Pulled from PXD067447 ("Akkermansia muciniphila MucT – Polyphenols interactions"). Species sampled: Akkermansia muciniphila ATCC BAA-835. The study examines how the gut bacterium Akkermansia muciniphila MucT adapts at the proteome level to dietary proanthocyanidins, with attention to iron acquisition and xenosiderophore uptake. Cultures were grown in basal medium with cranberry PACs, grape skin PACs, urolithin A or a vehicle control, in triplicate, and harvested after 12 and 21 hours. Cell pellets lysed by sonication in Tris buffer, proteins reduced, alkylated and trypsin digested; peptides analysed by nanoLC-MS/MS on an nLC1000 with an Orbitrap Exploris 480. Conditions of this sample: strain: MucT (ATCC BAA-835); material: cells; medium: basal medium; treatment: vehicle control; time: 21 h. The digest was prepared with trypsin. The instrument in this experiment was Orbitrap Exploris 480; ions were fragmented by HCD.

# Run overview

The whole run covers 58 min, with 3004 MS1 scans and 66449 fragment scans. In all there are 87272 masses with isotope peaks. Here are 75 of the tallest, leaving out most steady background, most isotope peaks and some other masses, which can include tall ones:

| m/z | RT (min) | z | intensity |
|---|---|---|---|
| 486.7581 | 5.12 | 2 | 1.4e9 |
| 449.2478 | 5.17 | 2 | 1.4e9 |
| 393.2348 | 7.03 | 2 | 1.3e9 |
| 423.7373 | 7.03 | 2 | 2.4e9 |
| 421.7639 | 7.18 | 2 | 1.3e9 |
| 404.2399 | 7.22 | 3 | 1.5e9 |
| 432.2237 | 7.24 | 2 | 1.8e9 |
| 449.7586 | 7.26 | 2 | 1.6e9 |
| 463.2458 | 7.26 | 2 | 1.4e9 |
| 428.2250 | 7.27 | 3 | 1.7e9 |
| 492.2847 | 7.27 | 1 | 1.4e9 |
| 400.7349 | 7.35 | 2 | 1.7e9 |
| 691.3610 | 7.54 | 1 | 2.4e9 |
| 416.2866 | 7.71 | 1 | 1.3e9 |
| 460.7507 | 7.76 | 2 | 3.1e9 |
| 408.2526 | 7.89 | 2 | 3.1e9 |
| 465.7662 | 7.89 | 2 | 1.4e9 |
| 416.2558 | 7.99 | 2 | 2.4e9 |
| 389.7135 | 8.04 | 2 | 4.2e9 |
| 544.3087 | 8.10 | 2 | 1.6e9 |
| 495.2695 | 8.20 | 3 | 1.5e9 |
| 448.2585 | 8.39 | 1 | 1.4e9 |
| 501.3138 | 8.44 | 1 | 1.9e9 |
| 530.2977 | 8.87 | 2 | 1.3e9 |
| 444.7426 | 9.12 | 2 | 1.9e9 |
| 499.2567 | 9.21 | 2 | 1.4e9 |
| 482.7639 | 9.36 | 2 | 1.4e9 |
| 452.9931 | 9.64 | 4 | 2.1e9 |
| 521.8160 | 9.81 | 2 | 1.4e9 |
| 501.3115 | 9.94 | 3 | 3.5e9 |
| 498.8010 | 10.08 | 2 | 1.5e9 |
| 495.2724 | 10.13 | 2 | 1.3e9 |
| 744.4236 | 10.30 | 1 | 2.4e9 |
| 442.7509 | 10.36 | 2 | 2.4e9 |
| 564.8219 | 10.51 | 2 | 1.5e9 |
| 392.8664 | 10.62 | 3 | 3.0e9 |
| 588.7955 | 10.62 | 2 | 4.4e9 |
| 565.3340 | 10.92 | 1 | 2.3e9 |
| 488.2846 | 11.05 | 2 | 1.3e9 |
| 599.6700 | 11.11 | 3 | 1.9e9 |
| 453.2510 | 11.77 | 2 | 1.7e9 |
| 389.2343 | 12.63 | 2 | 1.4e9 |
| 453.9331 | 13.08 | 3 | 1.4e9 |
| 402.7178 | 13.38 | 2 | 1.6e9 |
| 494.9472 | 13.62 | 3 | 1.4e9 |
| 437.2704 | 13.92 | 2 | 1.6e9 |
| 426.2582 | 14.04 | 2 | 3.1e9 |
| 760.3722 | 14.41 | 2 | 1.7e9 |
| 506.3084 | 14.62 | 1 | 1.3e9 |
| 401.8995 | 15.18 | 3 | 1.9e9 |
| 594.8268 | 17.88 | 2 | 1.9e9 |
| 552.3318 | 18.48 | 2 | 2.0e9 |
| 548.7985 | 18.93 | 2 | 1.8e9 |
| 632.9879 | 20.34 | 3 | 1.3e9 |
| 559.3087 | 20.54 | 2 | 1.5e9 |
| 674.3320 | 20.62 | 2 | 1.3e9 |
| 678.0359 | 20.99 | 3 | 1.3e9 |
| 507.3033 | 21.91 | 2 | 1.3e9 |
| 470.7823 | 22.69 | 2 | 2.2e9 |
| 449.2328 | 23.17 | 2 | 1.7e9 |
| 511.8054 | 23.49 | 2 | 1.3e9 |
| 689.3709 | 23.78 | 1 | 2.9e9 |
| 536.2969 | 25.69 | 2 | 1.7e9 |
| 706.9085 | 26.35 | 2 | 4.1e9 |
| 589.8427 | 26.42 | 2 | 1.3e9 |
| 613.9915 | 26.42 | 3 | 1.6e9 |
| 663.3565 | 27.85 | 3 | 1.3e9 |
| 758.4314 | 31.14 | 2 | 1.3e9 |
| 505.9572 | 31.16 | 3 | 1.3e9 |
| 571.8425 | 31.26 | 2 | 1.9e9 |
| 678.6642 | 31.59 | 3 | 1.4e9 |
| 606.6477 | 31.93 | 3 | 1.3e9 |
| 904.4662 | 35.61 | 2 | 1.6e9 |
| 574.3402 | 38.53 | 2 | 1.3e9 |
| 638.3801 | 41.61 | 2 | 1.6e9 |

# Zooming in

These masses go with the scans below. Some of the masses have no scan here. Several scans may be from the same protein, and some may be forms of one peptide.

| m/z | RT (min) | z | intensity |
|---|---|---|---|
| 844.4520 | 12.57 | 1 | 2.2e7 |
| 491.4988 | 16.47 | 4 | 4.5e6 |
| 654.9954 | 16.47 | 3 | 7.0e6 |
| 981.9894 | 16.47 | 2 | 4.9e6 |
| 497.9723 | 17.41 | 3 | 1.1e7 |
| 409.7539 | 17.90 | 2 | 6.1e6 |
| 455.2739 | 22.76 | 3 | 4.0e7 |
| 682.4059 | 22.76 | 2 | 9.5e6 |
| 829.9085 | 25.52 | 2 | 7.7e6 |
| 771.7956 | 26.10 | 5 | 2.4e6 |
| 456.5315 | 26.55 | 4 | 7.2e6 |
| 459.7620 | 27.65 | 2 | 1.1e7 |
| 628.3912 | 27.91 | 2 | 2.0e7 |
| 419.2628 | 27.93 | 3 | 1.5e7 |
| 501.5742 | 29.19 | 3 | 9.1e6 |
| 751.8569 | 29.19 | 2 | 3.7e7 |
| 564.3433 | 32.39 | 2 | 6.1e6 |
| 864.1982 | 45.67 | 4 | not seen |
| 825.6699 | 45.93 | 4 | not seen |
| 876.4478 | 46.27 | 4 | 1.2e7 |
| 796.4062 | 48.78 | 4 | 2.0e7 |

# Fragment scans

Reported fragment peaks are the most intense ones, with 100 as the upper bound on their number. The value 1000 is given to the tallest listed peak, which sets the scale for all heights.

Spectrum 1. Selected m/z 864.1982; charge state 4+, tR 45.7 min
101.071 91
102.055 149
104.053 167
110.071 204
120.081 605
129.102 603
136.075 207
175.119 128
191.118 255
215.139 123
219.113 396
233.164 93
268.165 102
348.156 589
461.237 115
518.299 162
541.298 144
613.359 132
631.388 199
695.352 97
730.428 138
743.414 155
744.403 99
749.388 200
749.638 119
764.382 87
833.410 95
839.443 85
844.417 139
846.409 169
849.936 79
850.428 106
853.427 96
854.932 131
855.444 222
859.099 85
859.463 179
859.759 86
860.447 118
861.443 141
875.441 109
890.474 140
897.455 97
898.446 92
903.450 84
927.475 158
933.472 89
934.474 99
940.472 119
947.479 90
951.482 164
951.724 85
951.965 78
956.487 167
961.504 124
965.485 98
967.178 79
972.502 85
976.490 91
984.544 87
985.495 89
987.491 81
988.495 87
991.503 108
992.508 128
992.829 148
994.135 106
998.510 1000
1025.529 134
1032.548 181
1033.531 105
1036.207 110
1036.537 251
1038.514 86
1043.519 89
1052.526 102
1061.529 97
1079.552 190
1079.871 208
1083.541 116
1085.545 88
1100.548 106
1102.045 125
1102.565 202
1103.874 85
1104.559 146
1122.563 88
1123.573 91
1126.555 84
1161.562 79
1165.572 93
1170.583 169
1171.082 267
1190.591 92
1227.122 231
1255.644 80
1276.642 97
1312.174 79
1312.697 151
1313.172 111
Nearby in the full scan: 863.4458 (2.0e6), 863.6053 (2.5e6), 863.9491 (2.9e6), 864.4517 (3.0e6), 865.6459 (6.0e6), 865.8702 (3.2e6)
Top hit: FAELPSSVAVLHSLLSDGERFDEWHAIRSGK
Match probability: 0.90
Assigned peaks: 631.39 (y6); 844.42 (y14^2+); 1102.05 (y19^2+); 1170.58 (y20^2+); 1227.12 (y21^2+); 1276.64 (y22^2+); 1312.17 (y23^2+); 998.51 (y27^3+); 1036.21 (y28^3+); 219.11 (b2); 348.16 (b3); 461.24 (b4); 965.49 (b26^3+); 129.10 (y1-H2O); 1161.56 (y20-H2O^2+); 191.12 (a2); 541.30 (internal PSSVAV); 102.06 (Imm-E); 110.07 (Imm-H); 120.08 (Imm-F); 1036.54 (y28^3+ iso1); 1171.08 (y20^2+ iso1)

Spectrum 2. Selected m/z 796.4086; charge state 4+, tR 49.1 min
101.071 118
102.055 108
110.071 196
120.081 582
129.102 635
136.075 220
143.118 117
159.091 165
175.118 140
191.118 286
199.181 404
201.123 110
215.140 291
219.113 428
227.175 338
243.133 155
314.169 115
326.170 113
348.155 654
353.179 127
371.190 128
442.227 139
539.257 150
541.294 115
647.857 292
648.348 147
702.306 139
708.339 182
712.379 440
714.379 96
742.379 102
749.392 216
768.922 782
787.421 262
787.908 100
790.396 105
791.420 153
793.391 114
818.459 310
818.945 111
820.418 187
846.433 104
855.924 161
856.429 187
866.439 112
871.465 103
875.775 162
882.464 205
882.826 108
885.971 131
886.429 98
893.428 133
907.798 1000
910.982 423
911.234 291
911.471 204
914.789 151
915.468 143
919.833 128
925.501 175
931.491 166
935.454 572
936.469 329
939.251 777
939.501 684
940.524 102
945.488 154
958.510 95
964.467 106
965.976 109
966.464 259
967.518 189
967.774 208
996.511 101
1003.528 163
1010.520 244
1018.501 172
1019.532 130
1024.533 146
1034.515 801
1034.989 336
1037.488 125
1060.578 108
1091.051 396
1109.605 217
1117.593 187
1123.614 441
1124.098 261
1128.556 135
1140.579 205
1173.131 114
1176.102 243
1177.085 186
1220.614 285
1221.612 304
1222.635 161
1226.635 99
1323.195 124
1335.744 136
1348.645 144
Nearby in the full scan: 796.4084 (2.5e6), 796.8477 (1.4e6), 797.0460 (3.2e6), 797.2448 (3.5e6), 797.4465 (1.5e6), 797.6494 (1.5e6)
Top hit: FAELPSSVAVLHSLLSDGERFDEWHAIR at M+1
Match probability: 0.90
Assigned peaks: 175.12 (y1); 708.34 (y11^2+); 965.98 (y16^2+); 1034.52 (y17^2+); 1091.05 (y18^2+); 1140.58 (y19^2+); 1176.10 (y20^2+); 846.43 (y22^3+); 907.80 (y24^3+); 945.49 (y25^3+); 219.11 (b2); 348.16 (b3); 1177.09 (b22-H2O^2+); 191.12 (a2); 314.17 (internal AEL); 371.19 (internal PSSV); 442.23 (internal PSSVA); 541.29 (internal PSSVAV); 102.06 (Imm-E); 110.07 (Imm-H); 120.08 (Imm-F); 159.09 (Imm-W)

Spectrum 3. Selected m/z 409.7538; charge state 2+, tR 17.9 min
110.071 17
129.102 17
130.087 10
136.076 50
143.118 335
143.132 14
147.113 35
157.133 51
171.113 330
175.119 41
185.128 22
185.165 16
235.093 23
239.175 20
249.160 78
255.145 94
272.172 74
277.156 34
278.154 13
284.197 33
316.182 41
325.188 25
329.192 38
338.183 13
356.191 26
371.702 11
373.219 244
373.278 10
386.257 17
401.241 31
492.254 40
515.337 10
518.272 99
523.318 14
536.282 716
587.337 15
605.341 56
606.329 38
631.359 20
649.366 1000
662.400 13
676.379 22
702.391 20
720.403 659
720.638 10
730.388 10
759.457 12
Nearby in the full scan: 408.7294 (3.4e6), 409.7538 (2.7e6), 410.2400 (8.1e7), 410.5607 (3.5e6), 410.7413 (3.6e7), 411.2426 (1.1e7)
Top hit: no peptide assigned
A peptide near this m/z would explain some peaks: VALYTPR, 2+, precursor 410.24. Ions: 171.11 (b2); 175.12 (y1); 272.17 (y2); 284.20 (b3); 373.22 (y3); 536.28 (y4); 649.37 (y5); 720.40 (y6)

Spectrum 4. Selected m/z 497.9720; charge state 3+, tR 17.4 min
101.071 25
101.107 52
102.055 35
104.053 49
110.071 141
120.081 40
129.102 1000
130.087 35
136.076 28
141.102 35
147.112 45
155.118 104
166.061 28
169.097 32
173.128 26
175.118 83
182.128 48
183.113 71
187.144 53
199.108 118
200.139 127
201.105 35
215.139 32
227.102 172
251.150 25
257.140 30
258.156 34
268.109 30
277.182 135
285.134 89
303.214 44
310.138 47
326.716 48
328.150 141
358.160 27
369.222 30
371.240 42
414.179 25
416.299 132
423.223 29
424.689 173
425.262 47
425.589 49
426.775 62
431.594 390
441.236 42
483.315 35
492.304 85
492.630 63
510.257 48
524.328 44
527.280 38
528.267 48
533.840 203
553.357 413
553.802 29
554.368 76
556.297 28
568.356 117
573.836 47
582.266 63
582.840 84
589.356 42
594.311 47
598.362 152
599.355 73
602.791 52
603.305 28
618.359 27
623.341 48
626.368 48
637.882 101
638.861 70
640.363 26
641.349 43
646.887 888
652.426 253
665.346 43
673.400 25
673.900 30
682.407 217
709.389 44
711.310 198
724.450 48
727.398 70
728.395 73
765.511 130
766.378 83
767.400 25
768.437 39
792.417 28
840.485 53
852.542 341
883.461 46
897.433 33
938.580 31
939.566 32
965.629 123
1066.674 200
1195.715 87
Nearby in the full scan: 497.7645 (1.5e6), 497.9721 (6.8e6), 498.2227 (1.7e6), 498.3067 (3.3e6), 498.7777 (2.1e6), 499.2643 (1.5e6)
Top hit: KAPETLSLVHLRK
Match probability: 0.99
Assigned peaks: 147.11 (y1); 303.21 (y2); 416.30 (y3); 553.36 (y4); 277.18 (y4^2+); 652.43 (y5); 326.72 (y5^2+); 765.51 (y6); 852.54 (y7); 426.78 (y7^2+); 965.63 (y8); 483.32 (y8^2+); 1066.67 (y9); 533.84 (y9^2+); 1195.72 (y10); 598.36 (y10^2+); 646.89 (y11^2+); 431.59 (y11^3+); 682.41 (y12^2+); 200.14 (b2); 527.28 (b5); 640.36 (b6); 727.40 (b7); 840.49 (b8); 673.40 (b12^2+); 129.10 (y1-H2O); 130.09 (y1-NH3); 589.36 (y10-H2O^2+); 637.88 (y11-H2O^2+); 182.13 (b2-H2O); 183.11 (b2-NH3); 510.26 (b5-NH3); 623.34 (b6-NH3); 709.39 (b7-H2O); 101.11 (a1); 141.10 (internal AP-CO); 169.10 (internal AP); 187.14 (internal TL-CO); 199.11 (internal PE-CO); 215.14 (internal TL); 227.10 (internal PE); 251.15 (internal HL); 310.14 (internal PET-H2O); 328.15 (internal PET); 441.24 (internal PETL); 528.27 (internal PETLS); 641.35 (internal PETLSL); 102.06 (Imm-E); 110.07 (Imm-H); 673.90 (b12^2+ iso1)

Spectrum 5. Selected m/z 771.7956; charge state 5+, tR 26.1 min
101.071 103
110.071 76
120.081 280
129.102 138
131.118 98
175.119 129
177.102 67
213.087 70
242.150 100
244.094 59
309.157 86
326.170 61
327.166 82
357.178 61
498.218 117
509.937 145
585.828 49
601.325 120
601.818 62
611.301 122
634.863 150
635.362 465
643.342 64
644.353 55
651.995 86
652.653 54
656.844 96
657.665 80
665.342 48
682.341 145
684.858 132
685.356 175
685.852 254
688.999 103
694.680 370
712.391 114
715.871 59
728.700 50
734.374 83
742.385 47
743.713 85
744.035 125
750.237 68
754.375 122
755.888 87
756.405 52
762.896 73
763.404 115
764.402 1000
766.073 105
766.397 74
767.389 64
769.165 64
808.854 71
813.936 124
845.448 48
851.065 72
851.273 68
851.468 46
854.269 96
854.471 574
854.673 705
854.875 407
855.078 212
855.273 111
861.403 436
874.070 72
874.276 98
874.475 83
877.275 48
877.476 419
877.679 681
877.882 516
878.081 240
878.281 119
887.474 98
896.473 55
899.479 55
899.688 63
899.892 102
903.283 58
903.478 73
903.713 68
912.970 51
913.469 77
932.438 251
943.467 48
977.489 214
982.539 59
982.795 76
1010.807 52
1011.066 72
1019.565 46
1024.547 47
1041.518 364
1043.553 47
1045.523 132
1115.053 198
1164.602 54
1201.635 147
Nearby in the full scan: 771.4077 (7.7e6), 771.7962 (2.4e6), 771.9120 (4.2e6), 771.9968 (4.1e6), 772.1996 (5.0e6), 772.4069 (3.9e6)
Top hit: GFISLKEEAVHRDPSTGEQFVPTQPMKLNSQQQK
Match probability: 0.90
Assigned peaks: 845.45 (y7); 1201.64 (y10); 601.33 (y10^2+); 665.34 (y11^2+); 715.87 (y12^2+); 764.40 (y13^2+); 509.94 (y13^3+); 813.94 (y14^2+); 887.47 (y15^2+); 912.97 (b17^2+); 977.49 (b18^2+); 652.00 (b18^3+); 1041.52 (b19^2+); 694.68 (b19^3+); 1115.05 (b20^2+); 743.71 (b20^3+); 1164.60 (b21^2+); 129.10 (y1-H2O); 656.84 (y11-NH3^2+); 755.89 (y13-NH3^2+); 177.10 (a2); 309.16 (internal PTQ-H2O); 327.17 (internal PTQ); 101.07 (Imm-Q); 110.07 (Imm-H); 120.08 (Imm-F); 913.47 (b17^2+ iso1)

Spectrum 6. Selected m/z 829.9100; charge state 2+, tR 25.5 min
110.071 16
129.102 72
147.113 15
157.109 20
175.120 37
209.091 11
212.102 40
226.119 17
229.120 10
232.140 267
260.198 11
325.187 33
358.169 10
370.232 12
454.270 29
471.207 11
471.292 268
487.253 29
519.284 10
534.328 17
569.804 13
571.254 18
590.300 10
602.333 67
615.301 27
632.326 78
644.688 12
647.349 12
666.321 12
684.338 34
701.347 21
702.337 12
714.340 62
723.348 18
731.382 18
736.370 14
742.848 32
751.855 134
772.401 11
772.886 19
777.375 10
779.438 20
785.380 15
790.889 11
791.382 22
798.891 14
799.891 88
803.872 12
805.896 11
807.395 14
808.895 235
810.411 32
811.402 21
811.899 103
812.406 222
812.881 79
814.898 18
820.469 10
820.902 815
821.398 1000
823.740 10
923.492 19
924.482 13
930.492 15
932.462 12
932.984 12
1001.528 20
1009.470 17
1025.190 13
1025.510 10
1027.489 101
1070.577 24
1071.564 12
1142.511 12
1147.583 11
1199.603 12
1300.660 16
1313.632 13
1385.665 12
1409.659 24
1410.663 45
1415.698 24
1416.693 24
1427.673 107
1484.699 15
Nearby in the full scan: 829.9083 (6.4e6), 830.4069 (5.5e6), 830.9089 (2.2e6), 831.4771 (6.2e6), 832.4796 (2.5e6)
Top hit: RGRFDSMVYSLDGR
Match probability: 0.99
Assigned peaks: 175.12 (y1); 232.14 (y2); 1027.49 (y9); 1142.51 (y10); 723.35 (y12^2+); 751.86 (y13^2+); 370.23 (b3); 632.33 (b5); 1427.67 (b12); 714.34 (b12^2+); 1484.70 (b13); 742.85 (b13^2+); 157.11 (y1-H2O); 1009.47 (y9-H2O); 615.30 (b5-NH3); 701.35 (b6-H2O); 702.34 (b6-NH3); 1409.66 (b12-H2O); 820.90 (prec-H2O^2+); 821.40 (prec-NH3^2+); 229.12 (internal LD)

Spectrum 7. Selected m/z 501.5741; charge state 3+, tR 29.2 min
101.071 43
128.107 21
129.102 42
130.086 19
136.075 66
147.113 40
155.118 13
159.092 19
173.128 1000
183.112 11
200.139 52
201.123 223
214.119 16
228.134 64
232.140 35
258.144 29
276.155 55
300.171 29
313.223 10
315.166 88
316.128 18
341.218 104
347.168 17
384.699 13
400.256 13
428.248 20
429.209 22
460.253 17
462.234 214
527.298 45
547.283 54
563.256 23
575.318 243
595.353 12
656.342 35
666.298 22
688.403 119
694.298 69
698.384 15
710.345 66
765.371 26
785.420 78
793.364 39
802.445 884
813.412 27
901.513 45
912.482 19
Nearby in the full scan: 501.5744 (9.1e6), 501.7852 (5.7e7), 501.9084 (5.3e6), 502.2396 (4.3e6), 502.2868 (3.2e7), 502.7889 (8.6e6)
Top hit: GRFDSMVYSLDGR
Match probability: 0.90
Assigned peaks: 232.14 (y2); 347.17 (y3); 460.25 (y4); 547.28 (y5); 710.35 (y6); 563.26 (b5); 694.30 (b6); 793.36 (b7); 666.30 (a6); 765.37 (a7); 136.08 (Imm-Y)
Probable co-eluting peptide: TVNILWEK, 2+, precursor 501.79. Ions: 147.11 (y1); 201.12 (b2); 276.16 (y2); 315.17 (b3); 428.25 (b4); 462.23 (y3); 575.32 (y4); 688.40 (y5); 802.45 (y6); 901.51 (y7)

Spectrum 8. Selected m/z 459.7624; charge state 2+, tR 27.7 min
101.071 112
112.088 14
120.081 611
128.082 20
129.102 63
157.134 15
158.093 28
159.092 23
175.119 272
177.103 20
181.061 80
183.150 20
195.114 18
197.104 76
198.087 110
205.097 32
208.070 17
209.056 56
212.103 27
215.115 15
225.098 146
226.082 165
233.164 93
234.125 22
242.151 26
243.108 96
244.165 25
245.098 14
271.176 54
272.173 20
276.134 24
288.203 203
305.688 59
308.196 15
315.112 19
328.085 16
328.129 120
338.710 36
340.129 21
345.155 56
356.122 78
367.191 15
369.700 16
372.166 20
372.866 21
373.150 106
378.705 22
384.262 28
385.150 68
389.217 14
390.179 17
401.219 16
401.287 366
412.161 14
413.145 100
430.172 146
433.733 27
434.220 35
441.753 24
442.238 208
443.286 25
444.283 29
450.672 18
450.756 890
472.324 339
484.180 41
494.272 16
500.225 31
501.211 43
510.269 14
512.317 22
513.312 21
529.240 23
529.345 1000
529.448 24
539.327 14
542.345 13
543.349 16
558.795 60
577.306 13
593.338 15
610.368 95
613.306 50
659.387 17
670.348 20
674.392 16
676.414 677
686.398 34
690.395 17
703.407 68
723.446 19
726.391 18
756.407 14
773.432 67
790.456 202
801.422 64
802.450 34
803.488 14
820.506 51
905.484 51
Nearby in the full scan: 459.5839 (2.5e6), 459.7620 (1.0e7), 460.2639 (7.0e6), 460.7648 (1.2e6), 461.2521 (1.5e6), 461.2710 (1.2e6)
Top hit: QNFGALLR
Match probability: 0.99
Assigned peaks: 175.12 (y1); 288.20 (y2); 401.29 (y3); 472.32 (y4); 529.35 (y5); 676.41 (y6); 338.71 (y6^2+); 790.46 (y7); 243.11 (b2); 390.18 (b3); 158.09 (y1-NH3); 271.18 (y2-NH3); 384.26 (y3-NH3); 512.32 (y5-NH3); 659.39 (y6-NH3); 773.43 (y7-NH3); 225.10 (b2-H2O); 226.08 (b2-NH3); 372.17 (b3-H2O); 373.15 (b3-NH3); 430.17 (b4-NH3); 500.23 (b5-H2O); 501.21 (b5-NH3); 613.31 (b6-H2O); 726.39 (b7-H2O); 101.07 (a1); 215.12 (a2); 450.76 (prec-H2O^2+); 177.10 (internal FG-CO); 205.10 (internal FG); 242.15 (internal GAL); 276.13 (internal FGA); 389.22 (internal FGAL); 112.09 (Imm-R-NH3); 120.08 (Imm-F)

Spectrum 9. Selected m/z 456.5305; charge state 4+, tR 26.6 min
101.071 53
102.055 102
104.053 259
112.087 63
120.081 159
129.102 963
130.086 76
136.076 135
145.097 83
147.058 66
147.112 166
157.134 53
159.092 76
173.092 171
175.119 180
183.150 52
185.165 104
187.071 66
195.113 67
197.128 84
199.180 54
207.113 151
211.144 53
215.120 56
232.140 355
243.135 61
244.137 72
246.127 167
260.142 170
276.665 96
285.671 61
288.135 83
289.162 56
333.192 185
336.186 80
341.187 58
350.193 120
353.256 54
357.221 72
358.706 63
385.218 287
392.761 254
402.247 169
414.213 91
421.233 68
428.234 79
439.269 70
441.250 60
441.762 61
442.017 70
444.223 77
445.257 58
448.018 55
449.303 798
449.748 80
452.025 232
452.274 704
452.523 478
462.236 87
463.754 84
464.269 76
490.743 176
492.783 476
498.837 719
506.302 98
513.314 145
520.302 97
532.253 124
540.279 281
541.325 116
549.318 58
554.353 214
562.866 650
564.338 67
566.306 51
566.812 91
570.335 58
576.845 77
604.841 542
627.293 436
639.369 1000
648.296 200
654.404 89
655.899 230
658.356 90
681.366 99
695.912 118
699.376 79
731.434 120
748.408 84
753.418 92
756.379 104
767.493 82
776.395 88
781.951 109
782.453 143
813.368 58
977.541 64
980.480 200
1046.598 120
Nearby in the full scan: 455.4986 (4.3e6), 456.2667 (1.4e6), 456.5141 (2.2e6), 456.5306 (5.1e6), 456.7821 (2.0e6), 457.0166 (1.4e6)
Top hit: RLDKGEQVILLLNRR
Match probability: 0.99
Assigned peaks: 175.12 (y1); 445.26 (y3); 392.76 (y6^2+); 449.30 (y7^2+); 498.84 (y8^2+); 562.87 (y9^2+); 655.90 (y11^2+); 385.22 (b3); 513.31 (b4); 570.34 (b5); 285.67 (b5^2+); 699.38 (b6); 350.19 (b6^2+); 463.75 (b8^2+); 520.30 (b9^2+); 576.85 (b10^2+); 428.23 (y3-NH3); 541.33 (y4-NH3); 654.40 (y5-NH3); 767.49 (y6-NH3); 554.35 (y9-NH3^2+); 276.67 (b5-H2O^2+); 681.37 (b6-H2O); 341.19 (b6-H2O^2+); 357.22 (a3); 452.03 (prec-H2O^4+); 452.27 (prec-NH3^4+); 101.07 (Imm-Q); 102.06 (Imm-E); 112.09 (Imm-R-NH3); 452.52 (prec-NH3^4+ iso1)

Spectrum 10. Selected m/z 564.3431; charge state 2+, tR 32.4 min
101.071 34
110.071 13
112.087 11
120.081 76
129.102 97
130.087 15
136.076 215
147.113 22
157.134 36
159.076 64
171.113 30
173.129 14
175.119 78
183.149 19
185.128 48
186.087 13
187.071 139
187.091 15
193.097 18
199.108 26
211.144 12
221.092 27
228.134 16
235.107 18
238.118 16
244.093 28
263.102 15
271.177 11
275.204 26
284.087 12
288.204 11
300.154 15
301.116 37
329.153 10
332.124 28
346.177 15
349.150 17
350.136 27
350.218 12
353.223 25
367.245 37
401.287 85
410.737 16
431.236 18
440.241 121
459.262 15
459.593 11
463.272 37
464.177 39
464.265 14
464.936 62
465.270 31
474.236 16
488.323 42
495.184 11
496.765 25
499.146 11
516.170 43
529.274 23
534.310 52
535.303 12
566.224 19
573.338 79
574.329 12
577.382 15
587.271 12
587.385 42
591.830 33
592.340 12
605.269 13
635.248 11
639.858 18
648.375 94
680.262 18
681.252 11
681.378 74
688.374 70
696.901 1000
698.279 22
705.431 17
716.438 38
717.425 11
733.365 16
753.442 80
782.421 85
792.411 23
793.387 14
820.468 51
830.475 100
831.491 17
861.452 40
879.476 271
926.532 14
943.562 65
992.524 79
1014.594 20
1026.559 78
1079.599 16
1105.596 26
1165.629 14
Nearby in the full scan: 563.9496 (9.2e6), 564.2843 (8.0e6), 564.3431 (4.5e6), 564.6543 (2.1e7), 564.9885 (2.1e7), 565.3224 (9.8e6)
Top hit: LALNEVSLIR
Match probability: 0.90
Assigned peaks: 175.12 (y1); 288.20 (y2); 401.29 (y3); 488.32 (y4); 587.39 (y5); 716.44 (y6); 830.48 (y7); 943.56 (y8); 1014.59 (y9); 185.13 (b2); 271.18 (y2-NH3); 926.53 (y8-NH3); 463.27 (y8-H2O^2+); 157.13 (a2); 112.09 (Imm-R-NH3)
Probable co-eluting peptide: YGQDFSIPTFAGMKK, 3+, precursor 563.95. Ions: 147.11 (y1); 221.09 (b2); 349.15 (b3); 464.18 (b4); 534.31 (y5); 681.38 (y6); 698.28 (b6); 782.42 (y7); 879.48 (y8); 1079.60 (y10)

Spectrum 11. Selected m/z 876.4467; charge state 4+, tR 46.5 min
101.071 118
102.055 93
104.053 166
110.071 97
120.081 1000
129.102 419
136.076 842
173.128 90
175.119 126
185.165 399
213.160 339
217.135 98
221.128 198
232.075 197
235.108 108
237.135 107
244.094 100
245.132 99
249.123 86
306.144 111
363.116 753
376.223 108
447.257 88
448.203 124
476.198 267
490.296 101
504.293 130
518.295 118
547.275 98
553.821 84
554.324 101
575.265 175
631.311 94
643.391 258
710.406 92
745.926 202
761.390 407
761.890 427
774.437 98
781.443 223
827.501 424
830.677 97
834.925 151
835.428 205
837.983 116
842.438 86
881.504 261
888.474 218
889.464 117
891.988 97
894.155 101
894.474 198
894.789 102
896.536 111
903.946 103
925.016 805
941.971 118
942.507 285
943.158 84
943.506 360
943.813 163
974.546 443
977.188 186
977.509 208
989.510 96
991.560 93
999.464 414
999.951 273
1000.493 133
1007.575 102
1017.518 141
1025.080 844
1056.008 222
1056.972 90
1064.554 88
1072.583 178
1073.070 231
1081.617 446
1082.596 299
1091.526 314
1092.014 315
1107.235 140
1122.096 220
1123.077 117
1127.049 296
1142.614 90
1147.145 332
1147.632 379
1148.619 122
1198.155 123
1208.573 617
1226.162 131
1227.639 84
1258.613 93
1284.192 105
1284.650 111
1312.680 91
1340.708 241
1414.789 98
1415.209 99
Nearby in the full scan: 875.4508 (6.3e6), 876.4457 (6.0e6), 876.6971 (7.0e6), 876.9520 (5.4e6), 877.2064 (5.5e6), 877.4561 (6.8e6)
Top hit: C[Propionamide]GMLVTFGGDGTMLTVSSLAAMHRVPLAGVNLGR
Match probability: 0.75
Assigned peaks: 175.12 (y1); 896.54 (y9); 710.41 (y13^2+); 745.93 (y14^2+); 781.44 (y15^2+); 837.98 (y16^2+); 881.50 (y17^2+); 925.02 (y18^2+); 974.55 (y19^2+); 1025.08 (y20^2+); 1081.62 (y21^2+); 1147.15 (y22^2+); 1226.16 (y24^2+); 1340.71 (y27^2+); 894.16 (y27^3+); 943.16 (y28^3+); 232.08 (b2); 363.12 (b3); 476.20 (b4); 575.27 (b5); 448.20 (a4); 547.28 (a5); 306.14 (internal TFG); 104.05 (Imm-M); 110.07 (Imm-H); 120.08 (Imm-F)

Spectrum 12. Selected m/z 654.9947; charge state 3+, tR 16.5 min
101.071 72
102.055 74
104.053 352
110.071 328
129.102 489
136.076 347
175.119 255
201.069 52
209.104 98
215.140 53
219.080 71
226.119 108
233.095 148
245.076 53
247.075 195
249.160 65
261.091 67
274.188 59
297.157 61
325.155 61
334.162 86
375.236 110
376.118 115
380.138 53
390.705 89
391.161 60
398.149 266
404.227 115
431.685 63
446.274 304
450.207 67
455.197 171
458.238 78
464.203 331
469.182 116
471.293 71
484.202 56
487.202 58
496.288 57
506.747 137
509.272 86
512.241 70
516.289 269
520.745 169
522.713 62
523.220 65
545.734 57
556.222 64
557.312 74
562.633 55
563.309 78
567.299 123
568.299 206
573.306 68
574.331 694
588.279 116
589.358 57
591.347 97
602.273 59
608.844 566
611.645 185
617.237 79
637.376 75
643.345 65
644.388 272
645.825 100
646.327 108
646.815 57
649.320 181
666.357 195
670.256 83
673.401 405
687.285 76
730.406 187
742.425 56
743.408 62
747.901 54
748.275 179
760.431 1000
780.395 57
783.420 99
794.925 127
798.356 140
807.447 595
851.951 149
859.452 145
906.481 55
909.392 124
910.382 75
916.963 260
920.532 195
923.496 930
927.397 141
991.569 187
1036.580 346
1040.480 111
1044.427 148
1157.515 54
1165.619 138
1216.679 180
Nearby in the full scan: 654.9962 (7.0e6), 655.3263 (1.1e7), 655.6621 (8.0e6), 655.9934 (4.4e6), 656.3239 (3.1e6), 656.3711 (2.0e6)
Top hit: MEHASNKEIYSVQATVR
Match probability: 0.99
Assigned peaks: 175.12 (y1); 274.19 (y2); 375.24 (y3); 446.27 (y4); 574.33 (y5); 673.40 (y6); 760.43 (y7); 923.50 (y8); 1036.58 (y9); 1165.62 (y10); 747.90 (y13^2+); 783.42 (y14^2+); 851.95 (y15^2+); 568.30 (y15^3+); 261.09 (b2); 398.15 (b3); 469.18 (b4); 556.22 (b5); 670.26 (b6); 798.36 (b7); 927.40 (b8); 464.20 (b8^2+); 1040.48 (b9); 520.75 (b9^2+); 602.27 (b10^2+); 742.43 (y7-H2O); 743.41 (y7-NH3); 380.14 (b3-H2O); 909.39 (b8-H2O); 455.20 (b8-H2O^2+); 233.10 (a2); 649.32 (prec-NH3^3+); 209.10 (internal HA); 101.07 (Imm-Q); 102.06 (Imm-E); 104.05 (Imm-M); 110.07 (Imm-H); 136.08 (Imm-Y)

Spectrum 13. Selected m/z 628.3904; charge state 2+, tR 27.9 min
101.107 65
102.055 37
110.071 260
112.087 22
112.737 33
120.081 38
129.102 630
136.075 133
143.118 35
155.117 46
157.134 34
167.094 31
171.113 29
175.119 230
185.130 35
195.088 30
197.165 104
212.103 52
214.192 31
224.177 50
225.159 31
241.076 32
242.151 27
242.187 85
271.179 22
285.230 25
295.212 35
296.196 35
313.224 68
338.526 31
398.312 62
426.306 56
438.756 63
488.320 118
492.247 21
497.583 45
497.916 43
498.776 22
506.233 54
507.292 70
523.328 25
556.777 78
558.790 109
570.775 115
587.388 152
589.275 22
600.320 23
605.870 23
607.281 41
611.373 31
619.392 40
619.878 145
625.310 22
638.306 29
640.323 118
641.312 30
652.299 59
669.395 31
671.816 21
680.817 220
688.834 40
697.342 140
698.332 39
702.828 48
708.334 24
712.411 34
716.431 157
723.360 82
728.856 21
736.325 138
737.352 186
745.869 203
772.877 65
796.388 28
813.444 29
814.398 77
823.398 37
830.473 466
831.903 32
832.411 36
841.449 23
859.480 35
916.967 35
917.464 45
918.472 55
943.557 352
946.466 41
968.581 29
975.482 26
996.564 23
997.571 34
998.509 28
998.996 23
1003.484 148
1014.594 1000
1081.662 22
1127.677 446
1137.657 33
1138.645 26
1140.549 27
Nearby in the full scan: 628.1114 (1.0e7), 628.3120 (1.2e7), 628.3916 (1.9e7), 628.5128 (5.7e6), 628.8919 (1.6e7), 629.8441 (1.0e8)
Relative to scan 10, the neutral mass is about 128.09 Da heavier. The peaks in common include that scan's y1, y4, y5, y6, y7, y8 and y9. Moved by the same mass: that scan's b2 to 313.22 (b3 here).
Top hit: KLALNEVSLIR
Match probability: 0.99
Assigned peaks: 175.12 (y1); 488.32 (y4); 587.39 (y5); 716.43 (y6); 830.47 (y7); 943.56 (y8); 1014.59 (y9); 1127.68 (y10); 242.19 (b2); 313.22 (b3); 426.31 (b4); 669.40 (b6); 968.58 (b9); 1081.66 (b10); 271.18 (y2-NH3); 813.44 (y7-NH3); 997.57 (y9-NH3); 224.18 (b2-H2O); 225.16 (b2-NH3); 295.21 (b3-H2O); 296.20 (b3-NH3); 523.33 (b5-NH3); 101.11 (a1); 214.19 (a2); 285.23 (a3); 398.31 (a4); 619.39 (prec-H2O^2+); 619.88 (prec-NH3^2+); 157.13 (internal LA-CO); 185.13 (internal LA); 102.06 (Imm-E); 112.09 (Imm-R-NH3)
Probable co-eluting peptide: ARYDTEPLGHYGLATPNYCHFTSPIRR, 5+, precursor 627.91. Ions: 506.23 (b4); 607.28 (b5); 736.33 (b6); 946.47 (b8); 1003.48 (b9); 1140.55 (b10)

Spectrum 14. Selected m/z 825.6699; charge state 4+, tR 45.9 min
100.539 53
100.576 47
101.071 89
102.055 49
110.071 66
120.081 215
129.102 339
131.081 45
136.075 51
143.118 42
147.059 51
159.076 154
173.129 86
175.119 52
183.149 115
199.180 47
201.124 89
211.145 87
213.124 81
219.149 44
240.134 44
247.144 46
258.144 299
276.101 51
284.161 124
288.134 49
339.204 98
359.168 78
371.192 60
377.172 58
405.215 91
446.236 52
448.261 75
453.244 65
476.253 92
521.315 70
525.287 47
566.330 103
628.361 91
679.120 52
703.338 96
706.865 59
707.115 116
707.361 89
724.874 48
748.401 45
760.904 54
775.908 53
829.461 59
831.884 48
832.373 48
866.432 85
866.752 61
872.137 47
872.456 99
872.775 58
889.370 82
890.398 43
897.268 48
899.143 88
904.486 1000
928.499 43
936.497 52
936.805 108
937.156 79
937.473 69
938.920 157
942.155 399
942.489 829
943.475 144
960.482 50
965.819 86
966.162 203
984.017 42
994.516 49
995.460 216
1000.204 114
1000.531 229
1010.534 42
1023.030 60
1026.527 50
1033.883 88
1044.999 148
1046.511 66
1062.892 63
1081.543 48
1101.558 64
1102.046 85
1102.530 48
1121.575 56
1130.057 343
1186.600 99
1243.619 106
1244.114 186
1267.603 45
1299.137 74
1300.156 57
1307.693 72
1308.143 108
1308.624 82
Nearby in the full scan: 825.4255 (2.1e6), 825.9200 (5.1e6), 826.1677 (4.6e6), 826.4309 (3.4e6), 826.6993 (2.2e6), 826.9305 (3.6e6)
Top hit: SAVFAPLQNLGLVIVDEEHDASYKQESSPR
Match probability: 0.99
Assigned peaks: 175.12 (y1); 446.24 (y4); 703.34 (y6); 1081.54 (y9); 1267.60 (y11); 831.88 (y14^2+); 889.37 (y15^2+); 938.92 (y16^2+); 995.46 (y17^2+); 1045.00 (y18^2+); 1101.56 (y19^2+); 1130.06 (y20^2+); 1186.60 (y21^2+); 1243.62 (y22^2+); 942.16 (y25^3+); 965.82 (y26^3+); 159.08 (b2); 258.14 (b3); 405.22 (b4); 476.25 (b5); 928.50 (b9); 866.43 (b24^3+); 1299.14 (y23-NH3^2+); 240.13 (b3-H2O); 131.08 (a2); 448.26 (a5); 339.20 (internal PLQ); 453.24 (internal PLQN); 566.33 (internal PLQNL); 101.07 (Imm-Q); 102.06 (Imm-E); 110.07 (Imm-H); 120.08 (Imm-F); 136.08 (Imm-Y); 942.49 (y25^3+ iso1); 966.16 (y26^3+ iso1); 1244.11 (y22^2+ iso1)

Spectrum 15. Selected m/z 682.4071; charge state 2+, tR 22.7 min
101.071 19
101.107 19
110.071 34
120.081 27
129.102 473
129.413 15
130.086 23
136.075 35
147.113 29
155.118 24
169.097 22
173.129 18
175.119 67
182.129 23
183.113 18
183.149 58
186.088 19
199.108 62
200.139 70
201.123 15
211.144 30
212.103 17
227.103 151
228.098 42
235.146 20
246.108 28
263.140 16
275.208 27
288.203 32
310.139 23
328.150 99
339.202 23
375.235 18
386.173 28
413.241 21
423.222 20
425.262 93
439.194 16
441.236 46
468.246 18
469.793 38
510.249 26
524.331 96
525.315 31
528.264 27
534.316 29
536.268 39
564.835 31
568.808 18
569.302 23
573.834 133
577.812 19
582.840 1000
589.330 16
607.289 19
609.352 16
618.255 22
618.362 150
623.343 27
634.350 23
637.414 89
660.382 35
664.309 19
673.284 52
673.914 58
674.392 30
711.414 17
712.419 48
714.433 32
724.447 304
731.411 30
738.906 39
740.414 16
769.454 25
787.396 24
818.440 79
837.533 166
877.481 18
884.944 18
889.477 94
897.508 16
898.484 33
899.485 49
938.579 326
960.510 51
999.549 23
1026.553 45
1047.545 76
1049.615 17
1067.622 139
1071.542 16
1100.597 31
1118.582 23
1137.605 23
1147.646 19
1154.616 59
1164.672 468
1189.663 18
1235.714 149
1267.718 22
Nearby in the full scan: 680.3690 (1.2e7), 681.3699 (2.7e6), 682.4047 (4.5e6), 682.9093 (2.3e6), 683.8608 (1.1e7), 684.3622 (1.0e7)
Relative to scan 4, this peptide measures about 128.09 Da lighter. Shared peaks include scan 4's b2. Shifted by that mass: scan 4's y2 to 175.12 (y1 here), y3 to 288.20 (y2 here), y4 to 425.26 (y3 here), y5 to 524.33 (y4 here), y6 to 637.41 (y5 here).
Top hit: KAPETLSLVHLR
Match probability: 0.99
Assigned peaks: 175.12 (y1); 288.20 (y2); 425.26 (y3); 524.33 (y4); 637.41 (y5); 724.45 (y6); 837.53 (y7); 938.58 (y8); 469.79 (y8^2+); 1067.62 (y9); 534.32 (y9^2+); 1164.67 (y10); 582.84 (y10^2+); 1235.71 (y11); 618.36 (y11^2+); 200.14 (b2); 1049.62 (y9-H2O); 525.32 (y9-H2O^2+); 1147.65 (y10-NH3); 573.83 (y10-H2O^2+); 609.35 (y11-H2O^2+); 182.13 (b2-H2O); 183.11 (b2-NH3); 623.34 (b6-NH3); 101.11 (a1); 169.10 (internal AP); 173.13 (internal LS-CO); 199.11 (internal PE-CO); 201.12 (internal LS); 227.10 (internal PE); 310.14 (internal PET-H2O); 328.15 (internal PET); 441.24 (internal PETL); 528.26 (internal PETLS); 110.07 (Imm-H)

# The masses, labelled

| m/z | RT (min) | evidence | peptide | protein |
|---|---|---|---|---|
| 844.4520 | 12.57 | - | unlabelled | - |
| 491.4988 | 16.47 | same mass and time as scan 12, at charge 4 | MEHASNKEIYSVQATVR | Acyl-ACP thioesterase (B2UMI7) |
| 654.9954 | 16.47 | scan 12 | MEHASNKEIYSVQATVR | Acyl-ACP thioesterase (B2UMI7) |
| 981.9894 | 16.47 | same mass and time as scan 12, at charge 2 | MEHASNKEIYSVQATVR | Acyl-ACP thioesterase (B2UMI7) |
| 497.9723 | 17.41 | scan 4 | KAPETLSLVHLRK | nadK |
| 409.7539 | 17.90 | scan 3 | unlabelled | - |
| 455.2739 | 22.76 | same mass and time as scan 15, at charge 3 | KAPETLSLVHLR | nadK |
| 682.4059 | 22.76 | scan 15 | KAPETLSLVHLR | nadK |
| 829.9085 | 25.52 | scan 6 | RGRFDSMVYSLDGR | nadK |
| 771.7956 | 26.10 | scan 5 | GFISLKEEAVHRDPSTGEQFVPTQPMKLNSQQQK | priA |
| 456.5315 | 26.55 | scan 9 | RLDKGEQVILLLNRR | priA |
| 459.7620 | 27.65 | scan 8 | QNFGALLR | nadK |
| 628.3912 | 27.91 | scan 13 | KLALNEVSLIR | nadK |
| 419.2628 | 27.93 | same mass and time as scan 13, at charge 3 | KLALNEVSLIR | nadK |
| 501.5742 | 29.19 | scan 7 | GRFDSMVYSLDGR | nadK |
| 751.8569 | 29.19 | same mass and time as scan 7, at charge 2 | GRFDSMVYSLDGR | nadK |
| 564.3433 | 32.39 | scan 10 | LALNEVSLIR | nadK |
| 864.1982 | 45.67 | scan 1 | FAELPSSVAVLHSLLSDGERFDEWHAIRSGK | priA |
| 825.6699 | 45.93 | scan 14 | SAVFAPLQNLGLVIVDEEHDASYKQESSPR | priA |
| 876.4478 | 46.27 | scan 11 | C[Propionamide]GMLVTFGGDGTMLTVSSLAAMHRVPLAGVNLGR (uncertain) | nadK, if the peptide is right |
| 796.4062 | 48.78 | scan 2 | FAELPSSVAVLHSLLSDGERFDEWHAIR at M+1 | priA |

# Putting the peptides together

- Scans 1, 2, 5, 9 and 14: 5 peptides of Replication restart protein PriA (priA, B2ULA1). These scans cover residues 173-206, 272-302, 311-340 and 424-438 of its 738 residues.
- Scans 4, 6, 7, 8, 10, 13 and 15: 7 peptides of NAD kinase (nadK, B2UQM1). These scans cover residues 137-147, 231-244 and 259-279 of its 294 residues. Scan 11 may belong here too.